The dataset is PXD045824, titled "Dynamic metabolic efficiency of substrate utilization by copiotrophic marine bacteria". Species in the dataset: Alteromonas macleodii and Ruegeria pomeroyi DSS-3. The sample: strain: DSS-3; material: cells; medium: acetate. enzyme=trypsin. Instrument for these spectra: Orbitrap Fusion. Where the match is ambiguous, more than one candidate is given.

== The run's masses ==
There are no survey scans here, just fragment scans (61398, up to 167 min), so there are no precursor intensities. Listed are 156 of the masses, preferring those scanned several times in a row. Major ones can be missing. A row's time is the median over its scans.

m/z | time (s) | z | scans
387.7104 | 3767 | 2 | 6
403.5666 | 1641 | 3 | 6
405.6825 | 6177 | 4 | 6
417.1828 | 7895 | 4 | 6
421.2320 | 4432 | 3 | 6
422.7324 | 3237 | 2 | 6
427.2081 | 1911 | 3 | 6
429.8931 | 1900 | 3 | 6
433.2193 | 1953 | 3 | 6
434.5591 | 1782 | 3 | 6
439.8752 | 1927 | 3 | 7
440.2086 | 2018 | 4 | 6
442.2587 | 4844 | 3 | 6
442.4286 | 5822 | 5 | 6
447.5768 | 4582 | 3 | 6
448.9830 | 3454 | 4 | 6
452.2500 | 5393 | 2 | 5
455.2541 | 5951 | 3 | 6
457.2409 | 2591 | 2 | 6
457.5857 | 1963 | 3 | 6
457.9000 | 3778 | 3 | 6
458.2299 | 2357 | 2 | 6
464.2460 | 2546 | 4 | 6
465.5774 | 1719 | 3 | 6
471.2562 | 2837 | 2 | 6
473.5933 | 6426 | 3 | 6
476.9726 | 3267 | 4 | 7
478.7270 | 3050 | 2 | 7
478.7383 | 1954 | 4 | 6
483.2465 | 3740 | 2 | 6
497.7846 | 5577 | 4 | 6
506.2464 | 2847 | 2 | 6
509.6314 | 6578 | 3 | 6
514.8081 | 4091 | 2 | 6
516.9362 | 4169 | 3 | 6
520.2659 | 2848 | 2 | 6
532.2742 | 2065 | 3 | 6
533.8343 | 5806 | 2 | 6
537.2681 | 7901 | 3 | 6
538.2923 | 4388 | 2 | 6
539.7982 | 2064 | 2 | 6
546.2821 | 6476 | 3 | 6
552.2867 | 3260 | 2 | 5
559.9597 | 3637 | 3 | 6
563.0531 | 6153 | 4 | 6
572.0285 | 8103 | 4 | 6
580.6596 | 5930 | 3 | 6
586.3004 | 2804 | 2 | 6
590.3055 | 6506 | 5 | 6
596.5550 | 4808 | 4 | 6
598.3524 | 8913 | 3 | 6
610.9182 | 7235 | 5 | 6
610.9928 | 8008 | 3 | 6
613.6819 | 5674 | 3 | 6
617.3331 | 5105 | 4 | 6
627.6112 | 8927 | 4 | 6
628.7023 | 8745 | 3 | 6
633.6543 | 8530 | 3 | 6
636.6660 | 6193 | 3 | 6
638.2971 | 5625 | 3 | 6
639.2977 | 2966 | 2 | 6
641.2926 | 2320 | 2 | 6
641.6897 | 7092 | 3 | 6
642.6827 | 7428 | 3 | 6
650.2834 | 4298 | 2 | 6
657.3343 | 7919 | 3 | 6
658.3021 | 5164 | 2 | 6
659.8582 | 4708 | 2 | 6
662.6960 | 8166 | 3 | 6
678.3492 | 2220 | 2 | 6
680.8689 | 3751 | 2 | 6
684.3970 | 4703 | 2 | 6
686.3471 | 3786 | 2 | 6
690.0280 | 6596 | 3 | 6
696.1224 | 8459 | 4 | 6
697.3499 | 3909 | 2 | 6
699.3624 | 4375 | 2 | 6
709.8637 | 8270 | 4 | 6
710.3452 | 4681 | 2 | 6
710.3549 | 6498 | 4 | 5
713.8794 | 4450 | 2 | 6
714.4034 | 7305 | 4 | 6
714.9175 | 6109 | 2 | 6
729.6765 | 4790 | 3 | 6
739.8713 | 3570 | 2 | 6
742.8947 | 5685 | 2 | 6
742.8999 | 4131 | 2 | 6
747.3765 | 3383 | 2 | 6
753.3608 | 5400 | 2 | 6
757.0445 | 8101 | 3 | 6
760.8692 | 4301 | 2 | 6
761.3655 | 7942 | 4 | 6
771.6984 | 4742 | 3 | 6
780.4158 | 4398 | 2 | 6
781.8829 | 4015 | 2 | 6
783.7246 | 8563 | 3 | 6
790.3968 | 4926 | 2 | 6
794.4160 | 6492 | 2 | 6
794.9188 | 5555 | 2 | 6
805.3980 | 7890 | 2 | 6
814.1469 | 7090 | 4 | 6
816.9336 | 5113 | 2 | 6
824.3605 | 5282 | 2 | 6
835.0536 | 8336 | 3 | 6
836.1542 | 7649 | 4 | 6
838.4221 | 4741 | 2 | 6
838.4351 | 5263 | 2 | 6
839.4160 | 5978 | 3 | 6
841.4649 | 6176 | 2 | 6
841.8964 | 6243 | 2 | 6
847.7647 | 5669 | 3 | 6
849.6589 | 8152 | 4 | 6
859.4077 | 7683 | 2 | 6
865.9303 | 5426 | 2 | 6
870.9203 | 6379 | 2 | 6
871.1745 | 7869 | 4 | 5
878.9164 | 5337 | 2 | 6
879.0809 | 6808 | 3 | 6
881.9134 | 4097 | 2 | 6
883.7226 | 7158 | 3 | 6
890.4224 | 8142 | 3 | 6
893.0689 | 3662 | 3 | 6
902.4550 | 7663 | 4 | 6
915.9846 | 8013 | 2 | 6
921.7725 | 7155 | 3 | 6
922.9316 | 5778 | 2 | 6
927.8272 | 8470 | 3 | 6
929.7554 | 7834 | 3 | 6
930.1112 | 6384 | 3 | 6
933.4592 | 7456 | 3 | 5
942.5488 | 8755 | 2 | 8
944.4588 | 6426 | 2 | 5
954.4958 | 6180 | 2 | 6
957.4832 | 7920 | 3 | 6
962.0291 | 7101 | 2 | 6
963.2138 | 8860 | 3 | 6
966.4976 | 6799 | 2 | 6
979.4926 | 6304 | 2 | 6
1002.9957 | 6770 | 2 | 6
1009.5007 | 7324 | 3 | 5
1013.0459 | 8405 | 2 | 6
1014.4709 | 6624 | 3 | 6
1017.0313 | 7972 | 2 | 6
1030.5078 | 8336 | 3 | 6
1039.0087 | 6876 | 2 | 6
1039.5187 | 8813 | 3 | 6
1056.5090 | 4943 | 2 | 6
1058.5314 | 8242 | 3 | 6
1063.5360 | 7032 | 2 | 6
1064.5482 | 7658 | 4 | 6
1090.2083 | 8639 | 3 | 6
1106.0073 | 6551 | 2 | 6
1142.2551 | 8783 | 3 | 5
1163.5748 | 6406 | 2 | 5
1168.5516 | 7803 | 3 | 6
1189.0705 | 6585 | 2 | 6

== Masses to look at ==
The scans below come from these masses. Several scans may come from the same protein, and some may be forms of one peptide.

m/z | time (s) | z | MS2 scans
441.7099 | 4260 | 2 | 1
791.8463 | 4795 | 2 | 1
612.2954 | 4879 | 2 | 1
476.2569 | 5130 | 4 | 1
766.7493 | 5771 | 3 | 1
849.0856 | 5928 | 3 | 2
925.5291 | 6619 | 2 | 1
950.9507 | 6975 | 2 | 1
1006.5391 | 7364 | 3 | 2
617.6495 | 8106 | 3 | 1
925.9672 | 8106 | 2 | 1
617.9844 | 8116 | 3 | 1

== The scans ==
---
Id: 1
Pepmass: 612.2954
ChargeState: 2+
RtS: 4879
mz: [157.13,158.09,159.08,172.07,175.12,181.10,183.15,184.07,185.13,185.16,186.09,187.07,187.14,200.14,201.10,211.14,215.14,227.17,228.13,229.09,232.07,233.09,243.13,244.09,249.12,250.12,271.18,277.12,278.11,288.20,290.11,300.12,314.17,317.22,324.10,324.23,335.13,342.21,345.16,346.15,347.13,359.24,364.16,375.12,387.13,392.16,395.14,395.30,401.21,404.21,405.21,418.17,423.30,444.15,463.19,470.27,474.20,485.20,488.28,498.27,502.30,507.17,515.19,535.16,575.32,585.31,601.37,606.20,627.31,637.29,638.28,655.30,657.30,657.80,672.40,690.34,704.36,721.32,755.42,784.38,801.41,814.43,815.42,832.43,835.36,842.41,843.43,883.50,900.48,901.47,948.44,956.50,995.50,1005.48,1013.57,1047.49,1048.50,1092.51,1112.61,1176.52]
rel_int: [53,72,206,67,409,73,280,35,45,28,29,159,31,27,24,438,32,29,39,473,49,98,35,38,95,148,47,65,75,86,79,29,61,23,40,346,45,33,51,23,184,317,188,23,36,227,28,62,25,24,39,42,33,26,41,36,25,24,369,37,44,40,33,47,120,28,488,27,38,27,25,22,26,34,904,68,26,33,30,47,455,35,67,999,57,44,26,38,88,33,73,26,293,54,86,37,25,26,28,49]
Candidates, best first: {"GGNYC(cam)ALEALR": 0.99}
From: Peptidase, M20/M25/M40 family (SPO1215, Q5LU43)
Fragment assignments:
175.12: y1 +R
288.20: y2 +L
359.24: y3 +A
488.28: y4 +E
601.37: y5 +L
672.40: y6 +A
832.43: y7 +C(cam)
995.50: y8 +Y
229.09: b3 +GGN
392.16: b4 +Y
158.09: y1-NH3
271.18: y2-NH3
342.21: y3-NH3
470.27: y4-H2O
1092.51: y9-NH3
375.12: b4-NH3
535.16: b5-NH3
606.20: b6-NH3
201.10: a3
364.16: a4
157.13: AL-CO internal
172.07: GN internal
185.13: AL internal
215.14: LE-CO internal
232.07: C(cam)A internal
243.13: LE internal
250.12: NY-CO internal
278.11: NY internal
314.17: ALE internal
324.10: YC(cam) internal
335.13: GNY internal
345.16: C(cam)AL internal
395.14: YC(cam)A internal
474.20: C(cam)ALE internal

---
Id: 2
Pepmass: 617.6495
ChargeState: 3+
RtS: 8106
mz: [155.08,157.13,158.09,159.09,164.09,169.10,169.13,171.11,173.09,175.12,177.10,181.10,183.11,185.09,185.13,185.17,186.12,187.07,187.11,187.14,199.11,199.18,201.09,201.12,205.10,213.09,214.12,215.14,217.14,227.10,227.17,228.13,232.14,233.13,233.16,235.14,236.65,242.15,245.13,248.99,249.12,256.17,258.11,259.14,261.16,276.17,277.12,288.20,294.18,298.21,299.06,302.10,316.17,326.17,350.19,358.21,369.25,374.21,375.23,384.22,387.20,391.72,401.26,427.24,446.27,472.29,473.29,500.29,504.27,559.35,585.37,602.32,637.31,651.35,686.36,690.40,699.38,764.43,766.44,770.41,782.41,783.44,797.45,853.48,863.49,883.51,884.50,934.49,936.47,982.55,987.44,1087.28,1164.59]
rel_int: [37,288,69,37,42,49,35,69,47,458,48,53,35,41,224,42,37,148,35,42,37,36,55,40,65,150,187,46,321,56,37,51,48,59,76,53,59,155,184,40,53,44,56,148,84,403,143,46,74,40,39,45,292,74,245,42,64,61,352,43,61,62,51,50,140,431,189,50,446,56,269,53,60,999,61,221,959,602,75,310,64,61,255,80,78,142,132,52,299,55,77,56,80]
Candidates, best first: {"MLALAGEADDVLFEVTR picked at isotope +1": 0.99}
From: Peptidase, M20/M25/M40 family (SPO1215, Q5LU43)
Fragment assignments:
175.12: y1 +R
276.17: y2 +T
375.23: y3 +V
504.27: y4 +E
651.35: y5 +F
326.17: y5^2+
764.43: y6 +L
863.49: y7 +V
1164.59: y10 +ADD
245.13: b2 +ML
316.17: b3 +A
500.29: b5 +LA
686.36: b7 +GE
987.44: b10 +ADD
158.09: y1-NH3
259.14: y2-NH3
358.21: y3-NH3
374.21: y6-NH3^2+
217.14: a2
242.15: LAG internal
256.17: ALA internal
258.11: AGE internal
298.21: LAL internal
302.10: ADD internal
369.25: LALA internal

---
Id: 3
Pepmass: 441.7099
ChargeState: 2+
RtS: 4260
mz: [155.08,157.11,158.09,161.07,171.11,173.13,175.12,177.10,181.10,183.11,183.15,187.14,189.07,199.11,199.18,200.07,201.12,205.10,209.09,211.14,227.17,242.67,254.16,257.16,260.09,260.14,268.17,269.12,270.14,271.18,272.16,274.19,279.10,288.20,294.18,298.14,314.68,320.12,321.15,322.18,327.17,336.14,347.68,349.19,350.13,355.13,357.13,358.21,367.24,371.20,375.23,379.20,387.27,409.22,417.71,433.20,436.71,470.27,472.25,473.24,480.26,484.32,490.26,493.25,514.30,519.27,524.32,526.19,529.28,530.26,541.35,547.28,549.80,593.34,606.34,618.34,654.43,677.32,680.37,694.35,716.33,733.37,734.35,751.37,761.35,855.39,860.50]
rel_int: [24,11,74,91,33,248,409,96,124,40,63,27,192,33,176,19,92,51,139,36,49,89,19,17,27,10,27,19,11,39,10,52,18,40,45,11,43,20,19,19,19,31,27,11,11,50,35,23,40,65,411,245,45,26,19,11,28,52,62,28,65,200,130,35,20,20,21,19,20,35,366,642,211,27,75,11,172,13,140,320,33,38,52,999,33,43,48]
Candidates, best first: {"MGFGDSLR": 0.99}
From: Peptidase, M20/M25/M40 family (SPO1215, Q5LU43)
Fragment assignments:
175.12: y1 +R
288.20: y2 +L
375.23: y3 +S
490.26: y4 +D
547.28: y5 +G
694.35: y6 +F
347.68: y6^2+
751.37: y7 +G
189.07: b2 +MG
336.14: b3 +F
157.11: y1-H2O
158.09: y1-NH3
271.18: y2-NH3
358.21: y3-NH3
472.25: y4-H2O
473.24: y4-NH3
529.28: y5-H2O
530.26: y5-NH3
677.32: y6-NH3
733.37: y7-H2O
734.35: y7-NH3
161.07: a2
433.20: precursor-NH3^2+
173.13: SL-CO internal
177.10: GF-CO internal
183.11: SL-H2O internal
201.12: SL internal
205.10: GF internal
260.09: GDS internal
320.12: FGD internal
Likely co-fragmented peptide: EPLGPLVR, 2+, precursor 440.77. Ions: y2 274.19, y3 387.27, y4 484.32, y5 541.35, y6 654.43

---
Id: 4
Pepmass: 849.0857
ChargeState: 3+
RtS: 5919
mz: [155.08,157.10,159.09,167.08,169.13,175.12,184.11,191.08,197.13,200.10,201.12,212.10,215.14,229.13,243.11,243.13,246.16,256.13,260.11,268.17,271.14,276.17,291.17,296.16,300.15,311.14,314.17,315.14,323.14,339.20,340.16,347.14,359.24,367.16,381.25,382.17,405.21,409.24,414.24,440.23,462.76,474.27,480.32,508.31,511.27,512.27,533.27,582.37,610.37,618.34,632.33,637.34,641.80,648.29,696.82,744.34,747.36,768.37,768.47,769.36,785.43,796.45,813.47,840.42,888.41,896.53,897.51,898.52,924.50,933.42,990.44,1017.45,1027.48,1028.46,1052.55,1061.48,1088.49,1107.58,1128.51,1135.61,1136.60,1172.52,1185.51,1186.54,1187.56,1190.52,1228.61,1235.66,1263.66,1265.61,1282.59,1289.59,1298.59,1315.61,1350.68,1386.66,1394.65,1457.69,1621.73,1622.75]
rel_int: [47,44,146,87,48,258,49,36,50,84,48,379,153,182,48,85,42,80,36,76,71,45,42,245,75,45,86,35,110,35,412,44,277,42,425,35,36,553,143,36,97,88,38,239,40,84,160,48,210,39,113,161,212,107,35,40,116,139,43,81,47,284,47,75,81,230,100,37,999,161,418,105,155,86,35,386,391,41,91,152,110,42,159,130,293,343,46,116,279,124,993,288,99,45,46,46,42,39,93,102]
Candidates, best first: {"GVTRPVWQPNQPGTMQMYDLAR": 0.99}
From: Peptidase, M20/M25/M40 family (SPO1215, Q5LU43)
Fragment assignments:
175.12: y1 +R
246.16: y2 +A
359.24: y3 +L
474.27: y4 +D
768.37: y6 +MY
1027.48: y8 +MQ
1128.51: y9 +T
1282.59: y11 +PG
641.80: y11^2+
1621.73: y14 +PNQ
157.10: b2 +GV
414.24: b4 +TR
610.37: b6 +PV
796.45: b7 +W
924.50: b8 +Q
462.76: b8^2+
1135.61: b10 +PN
1263.66: b11 +Q
632.33: b11^2+
229.13: y2-NH3
696.82: y12-H2O^2+
582.37: a6
256.13: PGT internal
300.15: DLA internal
340.16: QPN internal
511.27: PVWQ internal
159.09: immonium W

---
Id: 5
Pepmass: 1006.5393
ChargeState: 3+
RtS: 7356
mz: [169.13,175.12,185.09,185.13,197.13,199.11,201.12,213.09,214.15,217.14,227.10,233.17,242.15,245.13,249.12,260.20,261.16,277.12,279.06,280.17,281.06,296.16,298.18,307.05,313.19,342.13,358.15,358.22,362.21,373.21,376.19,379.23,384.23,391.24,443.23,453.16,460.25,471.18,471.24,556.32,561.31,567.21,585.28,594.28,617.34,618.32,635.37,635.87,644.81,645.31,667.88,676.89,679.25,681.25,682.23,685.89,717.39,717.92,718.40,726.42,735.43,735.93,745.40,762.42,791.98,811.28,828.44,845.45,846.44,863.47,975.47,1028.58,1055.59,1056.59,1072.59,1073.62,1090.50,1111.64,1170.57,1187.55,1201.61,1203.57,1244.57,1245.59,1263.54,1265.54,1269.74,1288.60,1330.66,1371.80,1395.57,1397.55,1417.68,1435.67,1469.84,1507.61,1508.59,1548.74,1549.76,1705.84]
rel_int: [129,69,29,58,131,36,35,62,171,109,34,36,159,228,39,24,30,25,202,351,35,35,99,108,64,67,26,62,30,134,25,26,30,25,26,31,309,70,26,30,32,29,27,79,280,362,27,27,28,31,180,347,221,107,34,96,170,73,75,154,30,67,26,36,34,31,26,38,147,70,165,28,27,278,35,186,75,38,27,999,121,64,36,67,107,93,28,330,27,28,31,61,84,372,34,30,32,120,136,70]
Candidates, best first: {"QIAAAGLHTPLPVTVLFTPDEEVGTPSTR": 0.98}
From: Peptidase, M20/M25/M40 family (SPO1215, Q5LU43)
Fragment assignments:
175.12: y1 +R
460.25: y4 +PST
561.31: y5 +T
618.32: y6 +G
717.39: y7 +V
846.44: y8 +E
975.47: y9 +E
1090.50: y10 +D
1187.55: y11 +P
594.28: y11^2+
1288.60: y12 +T
644.81: y12^2+
1435.67: y13 +F
1548.74: y14 +L
242.15: b2 +QI
313.19: b3 +A
384.23: b4 +A
762.42: b8
863.47: b9 +T
1073.62: b11 +PL
1269.74: b13 +PV
635.37: b13^2+
685.89: b14^2+ +T
1469.84: b15 +V
735.43: b15^2+
791.98: b16^2+ +L
443.23: y4-NH3
828.44: y8-H2O
585.28: y11-H2O^2+
1417.68: y13-H2O
296.16: b3-NH3
745.40: b8-NH3
373.21: b8-NH3^2+
845.45: b9-H2O
1055.59: b11-H2O
1056.59: b11-NH3
676.89: b14-H2O^2+
726.42: b15-H2O^2+
214.15: a2
169.13: PV-CO internal
185.09: PS internal
185.13: IA internal
197.13: PV internal
199.11: TP internal
201.12: VT internal
213.09: PD internal
233.17: LF-CO internal
249.12: FT internal
261.16: LF internal
280.17: PVT-H2O internal
298.18: PVT internal
342.13: PDE internal
362.21: LFT internal
635.87: b13^2+ iso1

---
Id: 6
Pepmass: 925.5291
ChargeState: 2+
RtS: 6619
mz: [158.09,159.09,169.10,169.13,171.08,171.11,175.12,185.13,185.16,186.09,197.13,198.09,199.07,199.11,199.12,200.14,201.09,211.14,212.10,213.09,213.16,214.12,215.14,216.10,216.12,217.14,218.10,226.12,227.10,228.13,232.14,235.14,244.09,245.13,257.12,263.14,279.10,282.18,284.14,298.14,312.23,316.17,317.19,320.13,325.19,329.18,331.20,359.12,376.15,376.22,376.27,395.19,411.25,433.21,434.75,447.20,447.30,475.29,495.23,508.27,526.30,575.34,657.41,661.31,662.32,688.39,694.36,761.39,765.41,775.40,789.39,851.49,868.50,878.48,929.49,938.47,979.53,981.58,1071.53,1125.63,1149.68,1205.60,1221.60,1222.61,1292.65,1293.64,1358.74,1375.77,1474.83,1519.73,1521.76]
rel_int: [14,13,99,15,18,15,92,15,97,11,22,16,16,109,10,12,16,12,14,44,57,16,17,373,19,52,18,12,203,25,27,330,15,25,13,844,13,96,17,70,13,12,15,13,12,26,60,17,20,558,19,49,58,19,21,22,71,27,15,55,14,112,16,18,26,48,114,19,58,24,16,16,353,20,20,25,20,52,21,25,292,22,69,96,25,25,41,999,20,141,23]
Candidates, best first: {"YVLVPEPALPNGGVVIGR": 0.99}
From: Peptidase, M20/M25/M40 family (SPO1215, Q5LU43)
Fragment assignments:
175.12: y1 +R
232.14: y2 +G
868.50: y9
434.75: y9^2+
981.58: y10 +L
1149.68: y12 +PA
575.34: y12^2+
1375.77: y14 +PE
688.39: y14^2+
1474.83: y15 +V
263.14: b2 +YV
376.22: b3 +L
475.29: b4 +V
158.09: y1-NH3
1358.74: y14-NH3
235.14: a2
447.30: a4
169.10: PA internal
169.13: VP-CO internal
171.11: IG internal
185.13: AL internal
185.16: VL-CO internal
197.13: VP internal
199.11: PE-CO internal
211.14: LP internal
212.10: PN internal
213.16: VL internal
214.12: GGV internal
227.10: PE internal
282.18: PAL internal
298.14: EPA internal
312.23: VLV internal
325.19: LPN internal
395.19: PEPA internal
508.27: PEPAL internal
Likely co-fragmented peptide: DKFADAPLPDYFVNAQTLAPADHVR, 3+, precursor 924.46. Ions: y3 411.25, y6 694.36, y8 878.48, y9 979.53

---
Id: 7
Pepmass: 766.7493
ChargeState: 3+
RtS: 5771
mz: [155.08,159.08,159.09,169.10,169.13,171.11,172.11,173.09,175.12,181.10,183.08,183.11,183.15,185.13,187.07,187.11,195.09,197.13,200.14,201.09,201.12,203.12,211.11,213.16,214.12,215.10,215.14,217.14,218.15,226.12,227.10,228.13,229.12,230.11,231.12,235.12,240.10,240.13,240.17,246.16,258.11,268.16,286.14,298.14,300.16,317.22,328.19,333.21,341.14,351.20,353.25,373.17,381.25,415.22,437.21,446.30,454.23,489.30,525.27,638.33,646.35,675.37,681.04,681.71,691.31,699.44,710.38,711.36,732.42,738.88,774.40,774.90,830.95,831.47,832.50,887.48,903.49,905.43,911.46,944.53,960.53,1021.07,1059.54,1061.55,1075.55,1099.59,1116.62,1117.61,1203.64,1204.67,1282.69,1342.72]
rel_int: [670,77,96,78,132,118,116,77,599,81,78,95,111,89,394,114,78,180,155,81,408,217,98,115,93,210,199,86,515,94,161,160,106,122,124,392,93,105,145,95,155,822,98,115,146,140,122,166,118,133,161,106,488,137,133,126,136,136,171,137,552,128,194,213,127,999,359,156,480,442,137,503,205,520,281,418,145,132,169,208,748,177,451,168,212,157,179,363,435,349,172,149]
Candidates, best first: {"AGEPGILIAGHMDTVHPIGTLAK": 0.90}
From: Peptidase, M20/M25/M40 family (SPO1215, Q5LU43)
Fragment assignments:
218.15: y2 +AK
489.30: y5 +GTL
699.44: y7 +PI
1282.69: y12
710.38: y13^2+ +H
738.88: y14^2+ +G
774.40: y15^2+ +A
830.95: y16^2+ +I
887.48: y17^2+ +L
1021.07: y20^2+ +PGI
681.04: y20^3+
258.11: b3 +AGE
525.27: b6 +PGI
200.14: y2-H2O
201.12: y2-NH3
240.10: b3-H2O
230.11: a3
268.16: PGI internal
341.14: GEPG internal
381.25: PGIL internal

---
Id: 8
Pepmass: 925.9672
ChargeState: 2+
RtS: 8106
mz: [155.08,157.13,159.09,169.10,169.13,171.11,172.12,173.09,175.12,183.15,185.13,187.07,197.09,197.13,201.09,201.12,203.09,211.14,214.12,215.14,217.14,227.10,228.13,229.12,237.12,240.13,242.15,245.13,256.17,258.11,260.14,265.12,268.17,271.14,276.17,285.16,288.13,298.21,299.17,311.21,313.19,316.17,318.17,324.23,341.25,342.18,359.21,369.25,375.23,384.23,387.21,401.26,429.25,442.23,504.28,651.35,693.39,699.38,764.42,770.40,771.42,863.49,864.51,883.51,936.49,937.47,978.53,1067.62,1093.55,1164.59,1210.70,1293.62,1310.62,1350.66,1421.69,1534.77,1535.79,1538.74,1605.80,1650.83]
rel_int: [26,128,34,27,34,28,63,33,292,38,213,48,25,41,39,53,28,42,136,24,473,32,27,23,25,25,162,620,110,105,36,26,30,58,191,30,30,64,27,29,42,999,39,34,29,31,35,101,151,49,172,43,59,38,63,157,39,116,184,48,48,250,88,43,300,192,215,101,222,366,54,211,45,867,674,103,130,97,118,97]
Candidates, best first: {"MLALAGEADDVLFEVTR picked at isotope +1": 0.99}
From: Peptidase, M20/M25/M40 family (SPO1215, Q5LU43)
Fragment assignments:
175.12: y1 +R
276.17: y2 +T
375.23: y3 +V
504.28: y4 +E
651.35: y5 +F
764.42: y6 +L
863.49: y7 +V
978.53: y8 +D
1093.55: y9 +D
1164.59: y10 +A
1293.62: y11 +E
1350.66: y12 +G
1421.69: y13 +A
1534.77: y14 +L
1605.80: y15 +A
245.13: b2 +ML
316.17: b3 +A
429.25: b4 +L
217.14: a2
401.26: a4
157.13: LA-CO internal
173.09: EA-CO internal
185.13: LA internal
187.07: GE internal
201.09: EA internal
201.12: VT internal
229.12: EV internal
242.15: LAG internal
256.17: ALA internal
258.11: AGE internal
298.21: LAL internal
313.19: ALAG internal
369.25: LALA internal

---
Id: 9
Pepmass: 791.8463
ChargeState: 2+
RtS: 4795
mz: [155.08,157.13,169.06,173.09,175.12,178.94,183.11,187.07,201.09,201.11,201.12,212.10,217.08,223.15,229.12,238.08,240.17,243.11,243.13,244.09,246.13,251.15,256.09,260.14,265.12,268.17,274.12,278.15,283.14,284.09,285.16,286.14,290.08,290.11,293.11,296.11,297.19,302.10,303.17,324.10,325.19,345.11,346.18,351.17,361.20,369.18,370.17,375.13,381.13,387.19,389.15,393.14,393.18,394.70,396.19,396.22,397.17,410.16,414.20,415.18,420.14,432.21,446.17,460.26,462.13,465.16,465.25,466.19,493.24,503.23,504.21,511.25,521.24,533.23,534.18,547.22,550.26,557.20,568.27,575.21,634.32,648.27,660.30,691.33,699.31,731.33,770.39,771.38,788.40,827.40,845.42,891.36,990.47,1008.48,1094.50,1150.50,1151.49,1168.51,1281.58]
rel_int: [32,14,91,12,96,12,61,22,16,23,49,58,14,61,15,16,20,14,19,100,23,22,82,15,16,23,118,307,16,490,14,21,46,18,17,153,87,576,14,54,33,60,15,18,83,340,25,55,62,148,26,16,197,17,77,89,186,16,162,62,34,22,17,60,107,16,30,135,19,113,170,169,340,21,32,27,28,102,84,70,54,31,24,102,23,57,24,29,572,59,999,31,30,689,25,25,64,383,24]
Candidates, best first: {"EGDLC(cam)YGPGIQDMK": 0.99}
From: Peptidase, M20/M25/M40 family (SPO1215, Q5LU43)
Fragment assignments:
278.15: y2 +MK
393.18: y3 +D
521.24: y4 +Q
634.32: y5 +I
788.40: y7 +PG
394.70: y7^2+
845.42: y8 +G
1008.48: y9 +Y
1168.51: y10 +C(cam)
187.07: b2 +EG
302.10: b3 +D
415.18: b4 +L
575.21: b5 +C(cam)
260.14: y2-H2O
503.23: y4-H2O
504.21: y4-NH3
770.39: y7-H2O
827.40: y8-H2O
990.47: y9-H2O
1150.50: y10-H2O
1151.49: y10-NH3
169.06: b2-H2O
284.09: b3-H2O
397.17: b4-H2O
557.20: b5-H2O
387.19: a4
547.22: a5
155.08: GP internal
201.12: DL-CO internal
212.10: GPG internal
229.12: DL internal
244.09: QD internal
246.13: LC(cam)-CO internal
268.17: PGI internal
274.12: LC(cam) internal
286.14: GDL internal
296.11: C(cam)Y-CO internal
324.10: C(cam)Y internal
325.19: GPGI internal
375.13: QDM internal
381.13: C(cam)YG internal
389.15: DLC(cam) internal
396.22: PGIQ internal
414.20: GIQD internal
446.17: GDLC(cam) internal
511.25: PGIQD internal

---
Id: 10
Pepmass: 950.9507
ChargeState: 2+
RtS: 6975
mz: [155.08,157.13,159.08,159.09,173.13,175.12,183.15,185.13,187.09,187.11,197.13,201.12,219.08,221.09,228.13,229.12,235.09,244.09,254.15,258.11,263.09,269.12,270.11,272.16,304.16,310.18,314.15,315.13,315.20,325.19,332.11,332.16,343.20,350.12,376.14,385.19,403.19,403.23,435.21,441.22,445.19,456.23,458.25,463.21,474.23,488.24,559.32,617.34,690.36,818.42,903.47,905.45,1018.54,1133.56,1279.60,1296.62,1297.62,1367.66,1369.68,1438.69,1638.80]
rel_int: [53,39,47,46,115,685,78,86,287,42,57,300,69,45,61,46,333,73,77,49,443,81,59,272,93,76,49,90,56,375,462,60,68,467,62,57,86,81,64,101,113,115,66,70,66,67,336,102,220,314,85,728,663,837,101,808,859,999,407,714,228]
Candidates, best first: {"MMSLAAYDLSQMGVVER": 0.99}
From: Peptidase, M20/M25/M40 family (SPO1215, Q5LU43)
Fragment assignments:
175.12: y1 +R
304.16: y2 +E
403.23: y3 +V
559.32: y5 +GV
690.36: y6 +M
818.42: y7 +Q
905.45: y8 +S
1018.54: y9 +L
1133.56: y10 +D
1296.62: y11 +Y
1367.66: y12 +A
1438.69: y13 +A
1638.80: y15 +SL
263.09: b2 +MM
350.12: b3 +S
1279.60: y11-NH3
332.11: b3-H2O
445.19: b4-H2O
235.09: a2
157.13: LA-CO internal
173.13: SL-CO internal
185.13: LA internal
201.12: SL internal
219.08: MS internal
229.12: DL internal
254.15: SLA-H2O internal
272.16: SLA internal
314.15: MSL-H2O internal
332.16: MSL internal
343.20: SLAA internal
1297.62: y11 iso1

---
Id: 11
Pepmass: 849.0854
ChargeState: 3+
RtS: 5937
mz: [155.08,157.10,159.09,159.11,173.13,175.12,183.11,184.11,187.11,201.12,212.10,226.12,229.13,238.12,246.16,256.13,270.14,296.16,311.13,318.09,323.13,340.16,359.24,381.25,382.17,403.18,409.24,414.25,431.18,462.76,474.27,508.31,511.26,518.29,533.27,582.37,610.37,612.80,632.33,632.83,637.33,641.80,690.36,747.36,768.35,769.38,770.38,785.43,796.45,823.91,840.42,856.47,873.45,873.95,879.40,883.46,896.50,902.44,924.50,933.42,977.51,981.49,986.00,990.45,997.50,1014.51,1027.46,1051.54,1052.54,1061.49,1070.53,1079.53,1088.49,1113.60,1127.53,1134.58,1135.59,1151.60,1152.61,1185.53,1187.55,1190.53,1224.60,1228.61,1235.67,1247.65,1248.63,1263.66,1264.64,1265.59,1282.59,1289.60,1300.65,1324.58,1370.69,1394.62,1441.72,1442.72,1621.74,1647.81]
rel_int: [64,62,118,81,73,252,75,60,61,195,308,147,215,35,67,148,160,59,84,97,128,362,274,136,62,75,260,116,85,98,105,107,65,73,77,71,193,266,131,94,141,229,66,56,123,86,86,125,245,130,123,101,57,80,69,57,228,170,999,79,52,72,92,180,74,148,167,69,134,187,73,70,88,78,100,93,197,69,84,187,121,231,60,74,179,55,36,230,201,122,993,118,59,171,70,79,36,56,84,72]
The same precursor as scan 4 and at about the same time. The peaks in common include scan 4's y1, y2, y3, y4, y8, y11, y11^2+ and y14.
Candidates, best first: {"GVTRPVWQPNQPGTMQMYDLAR": 0.99}
From: Peptidase, M20/M25/M40 family (SPO1215, Q5LU43)
Fragment assignments:
175.12: y1 +R
246.16: y2 +A
359.24: y3 +L
474.27: y4 +D
637.33: y5 +Y
1027.46: y8 +MQM
1185.53: y10 +GT
1282.59: y11 +P
641.80: y11^2+
1621.74: y14 +PNQ
157.10: b2 +GV
414.25: b4 +TR
610.37: b6 +PV
796.45: b7 +W
924.50: b8 +Q
462.76: b8^2+
1135.59: b10 +PN
1263.66: b11 +Q
632.33: b11^2+
229.13: y2-NH3
879.40: y7-NH3
582.37: a6
1235.67: a11
238.12: PGT-H2O internal
256.13: PGT internal
340.16: QPN internal
511.26: PVWQ internal
159.09: immonium W
Likely co-fragmented peptide: DLAADDRYFGAEPPQPDAEMLAR, 3+, precursor 850.06. Ions: y6 690.36, y8 902.44, y11 1224.60, b12 1324.58

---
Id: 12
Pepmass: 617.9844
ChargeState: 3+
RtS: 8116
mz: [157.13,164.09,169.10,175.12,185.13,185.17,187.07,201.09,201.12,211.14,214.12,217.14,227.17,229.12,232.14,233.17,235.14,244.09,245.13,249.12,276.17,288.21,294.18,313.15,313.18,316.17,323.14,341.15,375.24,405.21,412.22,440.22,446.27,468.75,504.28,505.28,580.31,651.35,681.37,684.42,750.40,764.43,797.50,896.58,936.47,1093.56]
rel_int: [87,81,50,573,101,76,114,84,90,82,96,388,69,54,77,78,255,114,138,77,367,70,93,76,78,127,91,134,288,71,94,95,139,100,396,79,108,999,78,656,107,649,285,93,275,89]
Candidates, best first: {"MLALAGEADDVLFEVTR picked at isotope +2": 0.99}
From: Peptidase, M20/M25/M40 family (SPO1215, Q5LU43)
Fragment assignments:
175.12: y1 +R
276.17: y2 +T
375.24: y3 +V
504.28: y4 +E
651.35: y5 +F
764.43: y6 +L
1093.56: y9 +DDV
245.13: b2 +ML
316.17: b3 +A
217.14: a2
157.13: LA-CO internal
185.13: LA internal
187.07: GE internal
201.09: EA internal
201.12: VT internal
229.12: EV internal

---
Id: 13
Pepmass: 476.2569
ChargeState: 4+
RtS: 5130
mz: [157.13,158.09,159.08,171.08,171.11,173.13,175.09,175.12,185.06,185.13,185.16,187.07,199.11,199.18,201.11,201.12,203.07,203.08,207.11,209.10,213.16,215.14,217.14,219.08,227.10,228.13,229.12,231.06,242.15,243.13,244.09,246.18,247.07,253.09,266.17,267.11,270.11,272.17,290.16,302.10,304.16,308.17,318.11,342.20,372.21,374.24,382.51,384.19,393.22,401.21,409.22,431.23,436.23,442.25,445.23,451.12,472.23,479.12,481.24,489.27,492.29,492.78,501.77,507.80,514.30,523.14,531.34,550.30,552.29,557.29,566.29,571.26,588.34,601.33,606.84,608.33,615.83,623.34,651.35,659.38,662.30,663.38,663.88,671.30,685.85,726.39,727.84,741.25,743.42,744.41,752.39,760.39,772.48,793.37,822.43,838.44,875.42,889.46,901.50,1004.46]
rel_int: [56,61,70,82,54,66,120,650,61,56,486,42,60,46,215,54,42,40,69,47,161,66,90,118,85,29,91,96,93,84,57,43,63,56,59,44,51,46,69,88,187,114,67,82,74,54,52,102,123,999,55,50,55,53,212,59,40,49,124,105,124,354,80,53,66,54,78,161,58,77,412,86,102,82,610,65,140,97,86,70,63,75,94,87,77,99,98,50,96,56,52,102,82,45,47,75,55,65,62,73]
Candidates, best first: {"GLHTLTEHIEVASLPER": 0.99}
From: Peptidase, M20/M25/M40 family (SPO1215, Q5LU43)
Fragment assignments:
175.12: y1 +R
304.16: y2 +E
401.21: y3 +P
201.11: y3^2+
514.30: y4 +L
601.33: y5 +S
171.11: b2 +GL
308.17: b3 +H
409.22: b4 +T
752.39: b7 +LTE
889.46: b8 +H
445.23: b8^2+
501.77: b9^2+ +I
566.29: b10^2+ +E
615.83: b11^2+ +V
651.35: b12^2+ +A
158.09: y1-NH3
384.19: y3-NH3
290.16: b3-H2O
557.29: b10-H2O^2+
685.85: b13-H2O^2+
342.20: IEV internal
481.24: LTEH internal
Likely co-fragmented peptide: MADMLEAHEDHMVFAR, 4+, precursor 476.46. Ions: b2 203.08, b3 318.11, y3 393.22, y4 492.29, y6 760.39, y7 875.42, y8 1004.46

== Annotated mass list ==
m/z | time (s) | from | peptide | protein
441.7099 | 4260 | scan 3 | MGFGDSLR | Peptidase, M20/M25/M40 family (Q5LU43)
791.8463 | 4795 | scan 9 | EGDLC(cam)YGPGIQDMK | Peptidase, M20/M25/M40 family (Q5LU43)
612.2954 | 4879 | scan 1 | GGNYC(cam)ALEALR | Peptidase, M20/M25/M40 family (Q5LU43)
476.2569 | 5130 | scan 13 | GLHTLTEHIEVASLPER | Peptidase, M20/M25/M40 family (Q5LU43)
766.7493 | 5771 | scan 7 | AGEPGILIAGHMDTVHPIGTLAK | Peptidase, M20/M25/M40 family (Q5LU43)
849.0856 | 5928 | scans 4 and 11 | GVTRPVWQPNQPGTMQMYDLAR | Peptidase, M20/M25/M40 family (Q5LU43)
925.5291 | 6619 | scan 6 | YVLVPEPALPNGGVVIGR | Peptidase, M20/M25/M40 family (Q5LU43)
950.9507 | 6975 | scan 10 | MMSLAAYDLSQMGVVER | Peptidase, M20/M25/M40 family (Q5LU43)
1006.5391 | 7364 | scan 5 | QIAAAGLHTPLPVTVLFTPDEEVGTPSTR | Peptidase, M20/M25/M40 family (Q5LU43)
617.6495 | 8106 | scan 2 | MLALAGEADDVLFEVTR picked at isotope +1 | Peptidase, M20/M25/M40 family (Q5LU43)
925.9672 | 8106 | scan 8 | MLALAGEADDVLFEVTR picked at isotope +1 | Peptidase, M20/M25/M40 family (Q5LU43)
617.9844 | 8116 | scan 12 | MLALAGEADDVLFEVTR picked at isotope +2 | Peptidase, M20/M25/M40 family (Q5LU43)

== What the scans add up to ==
- Scans 1, 2, 3, 4, 5, 6, 7, 8, 9, 10, 11, 12 and 13: 10 peptides of Peptidase, M20/M25/M40 family (SPO1215, Q5LU43). These scans cover residues 36-52, 57-64, 72-94, 100-153, 165-182, 269-307 and 348-364 of its 376 residues.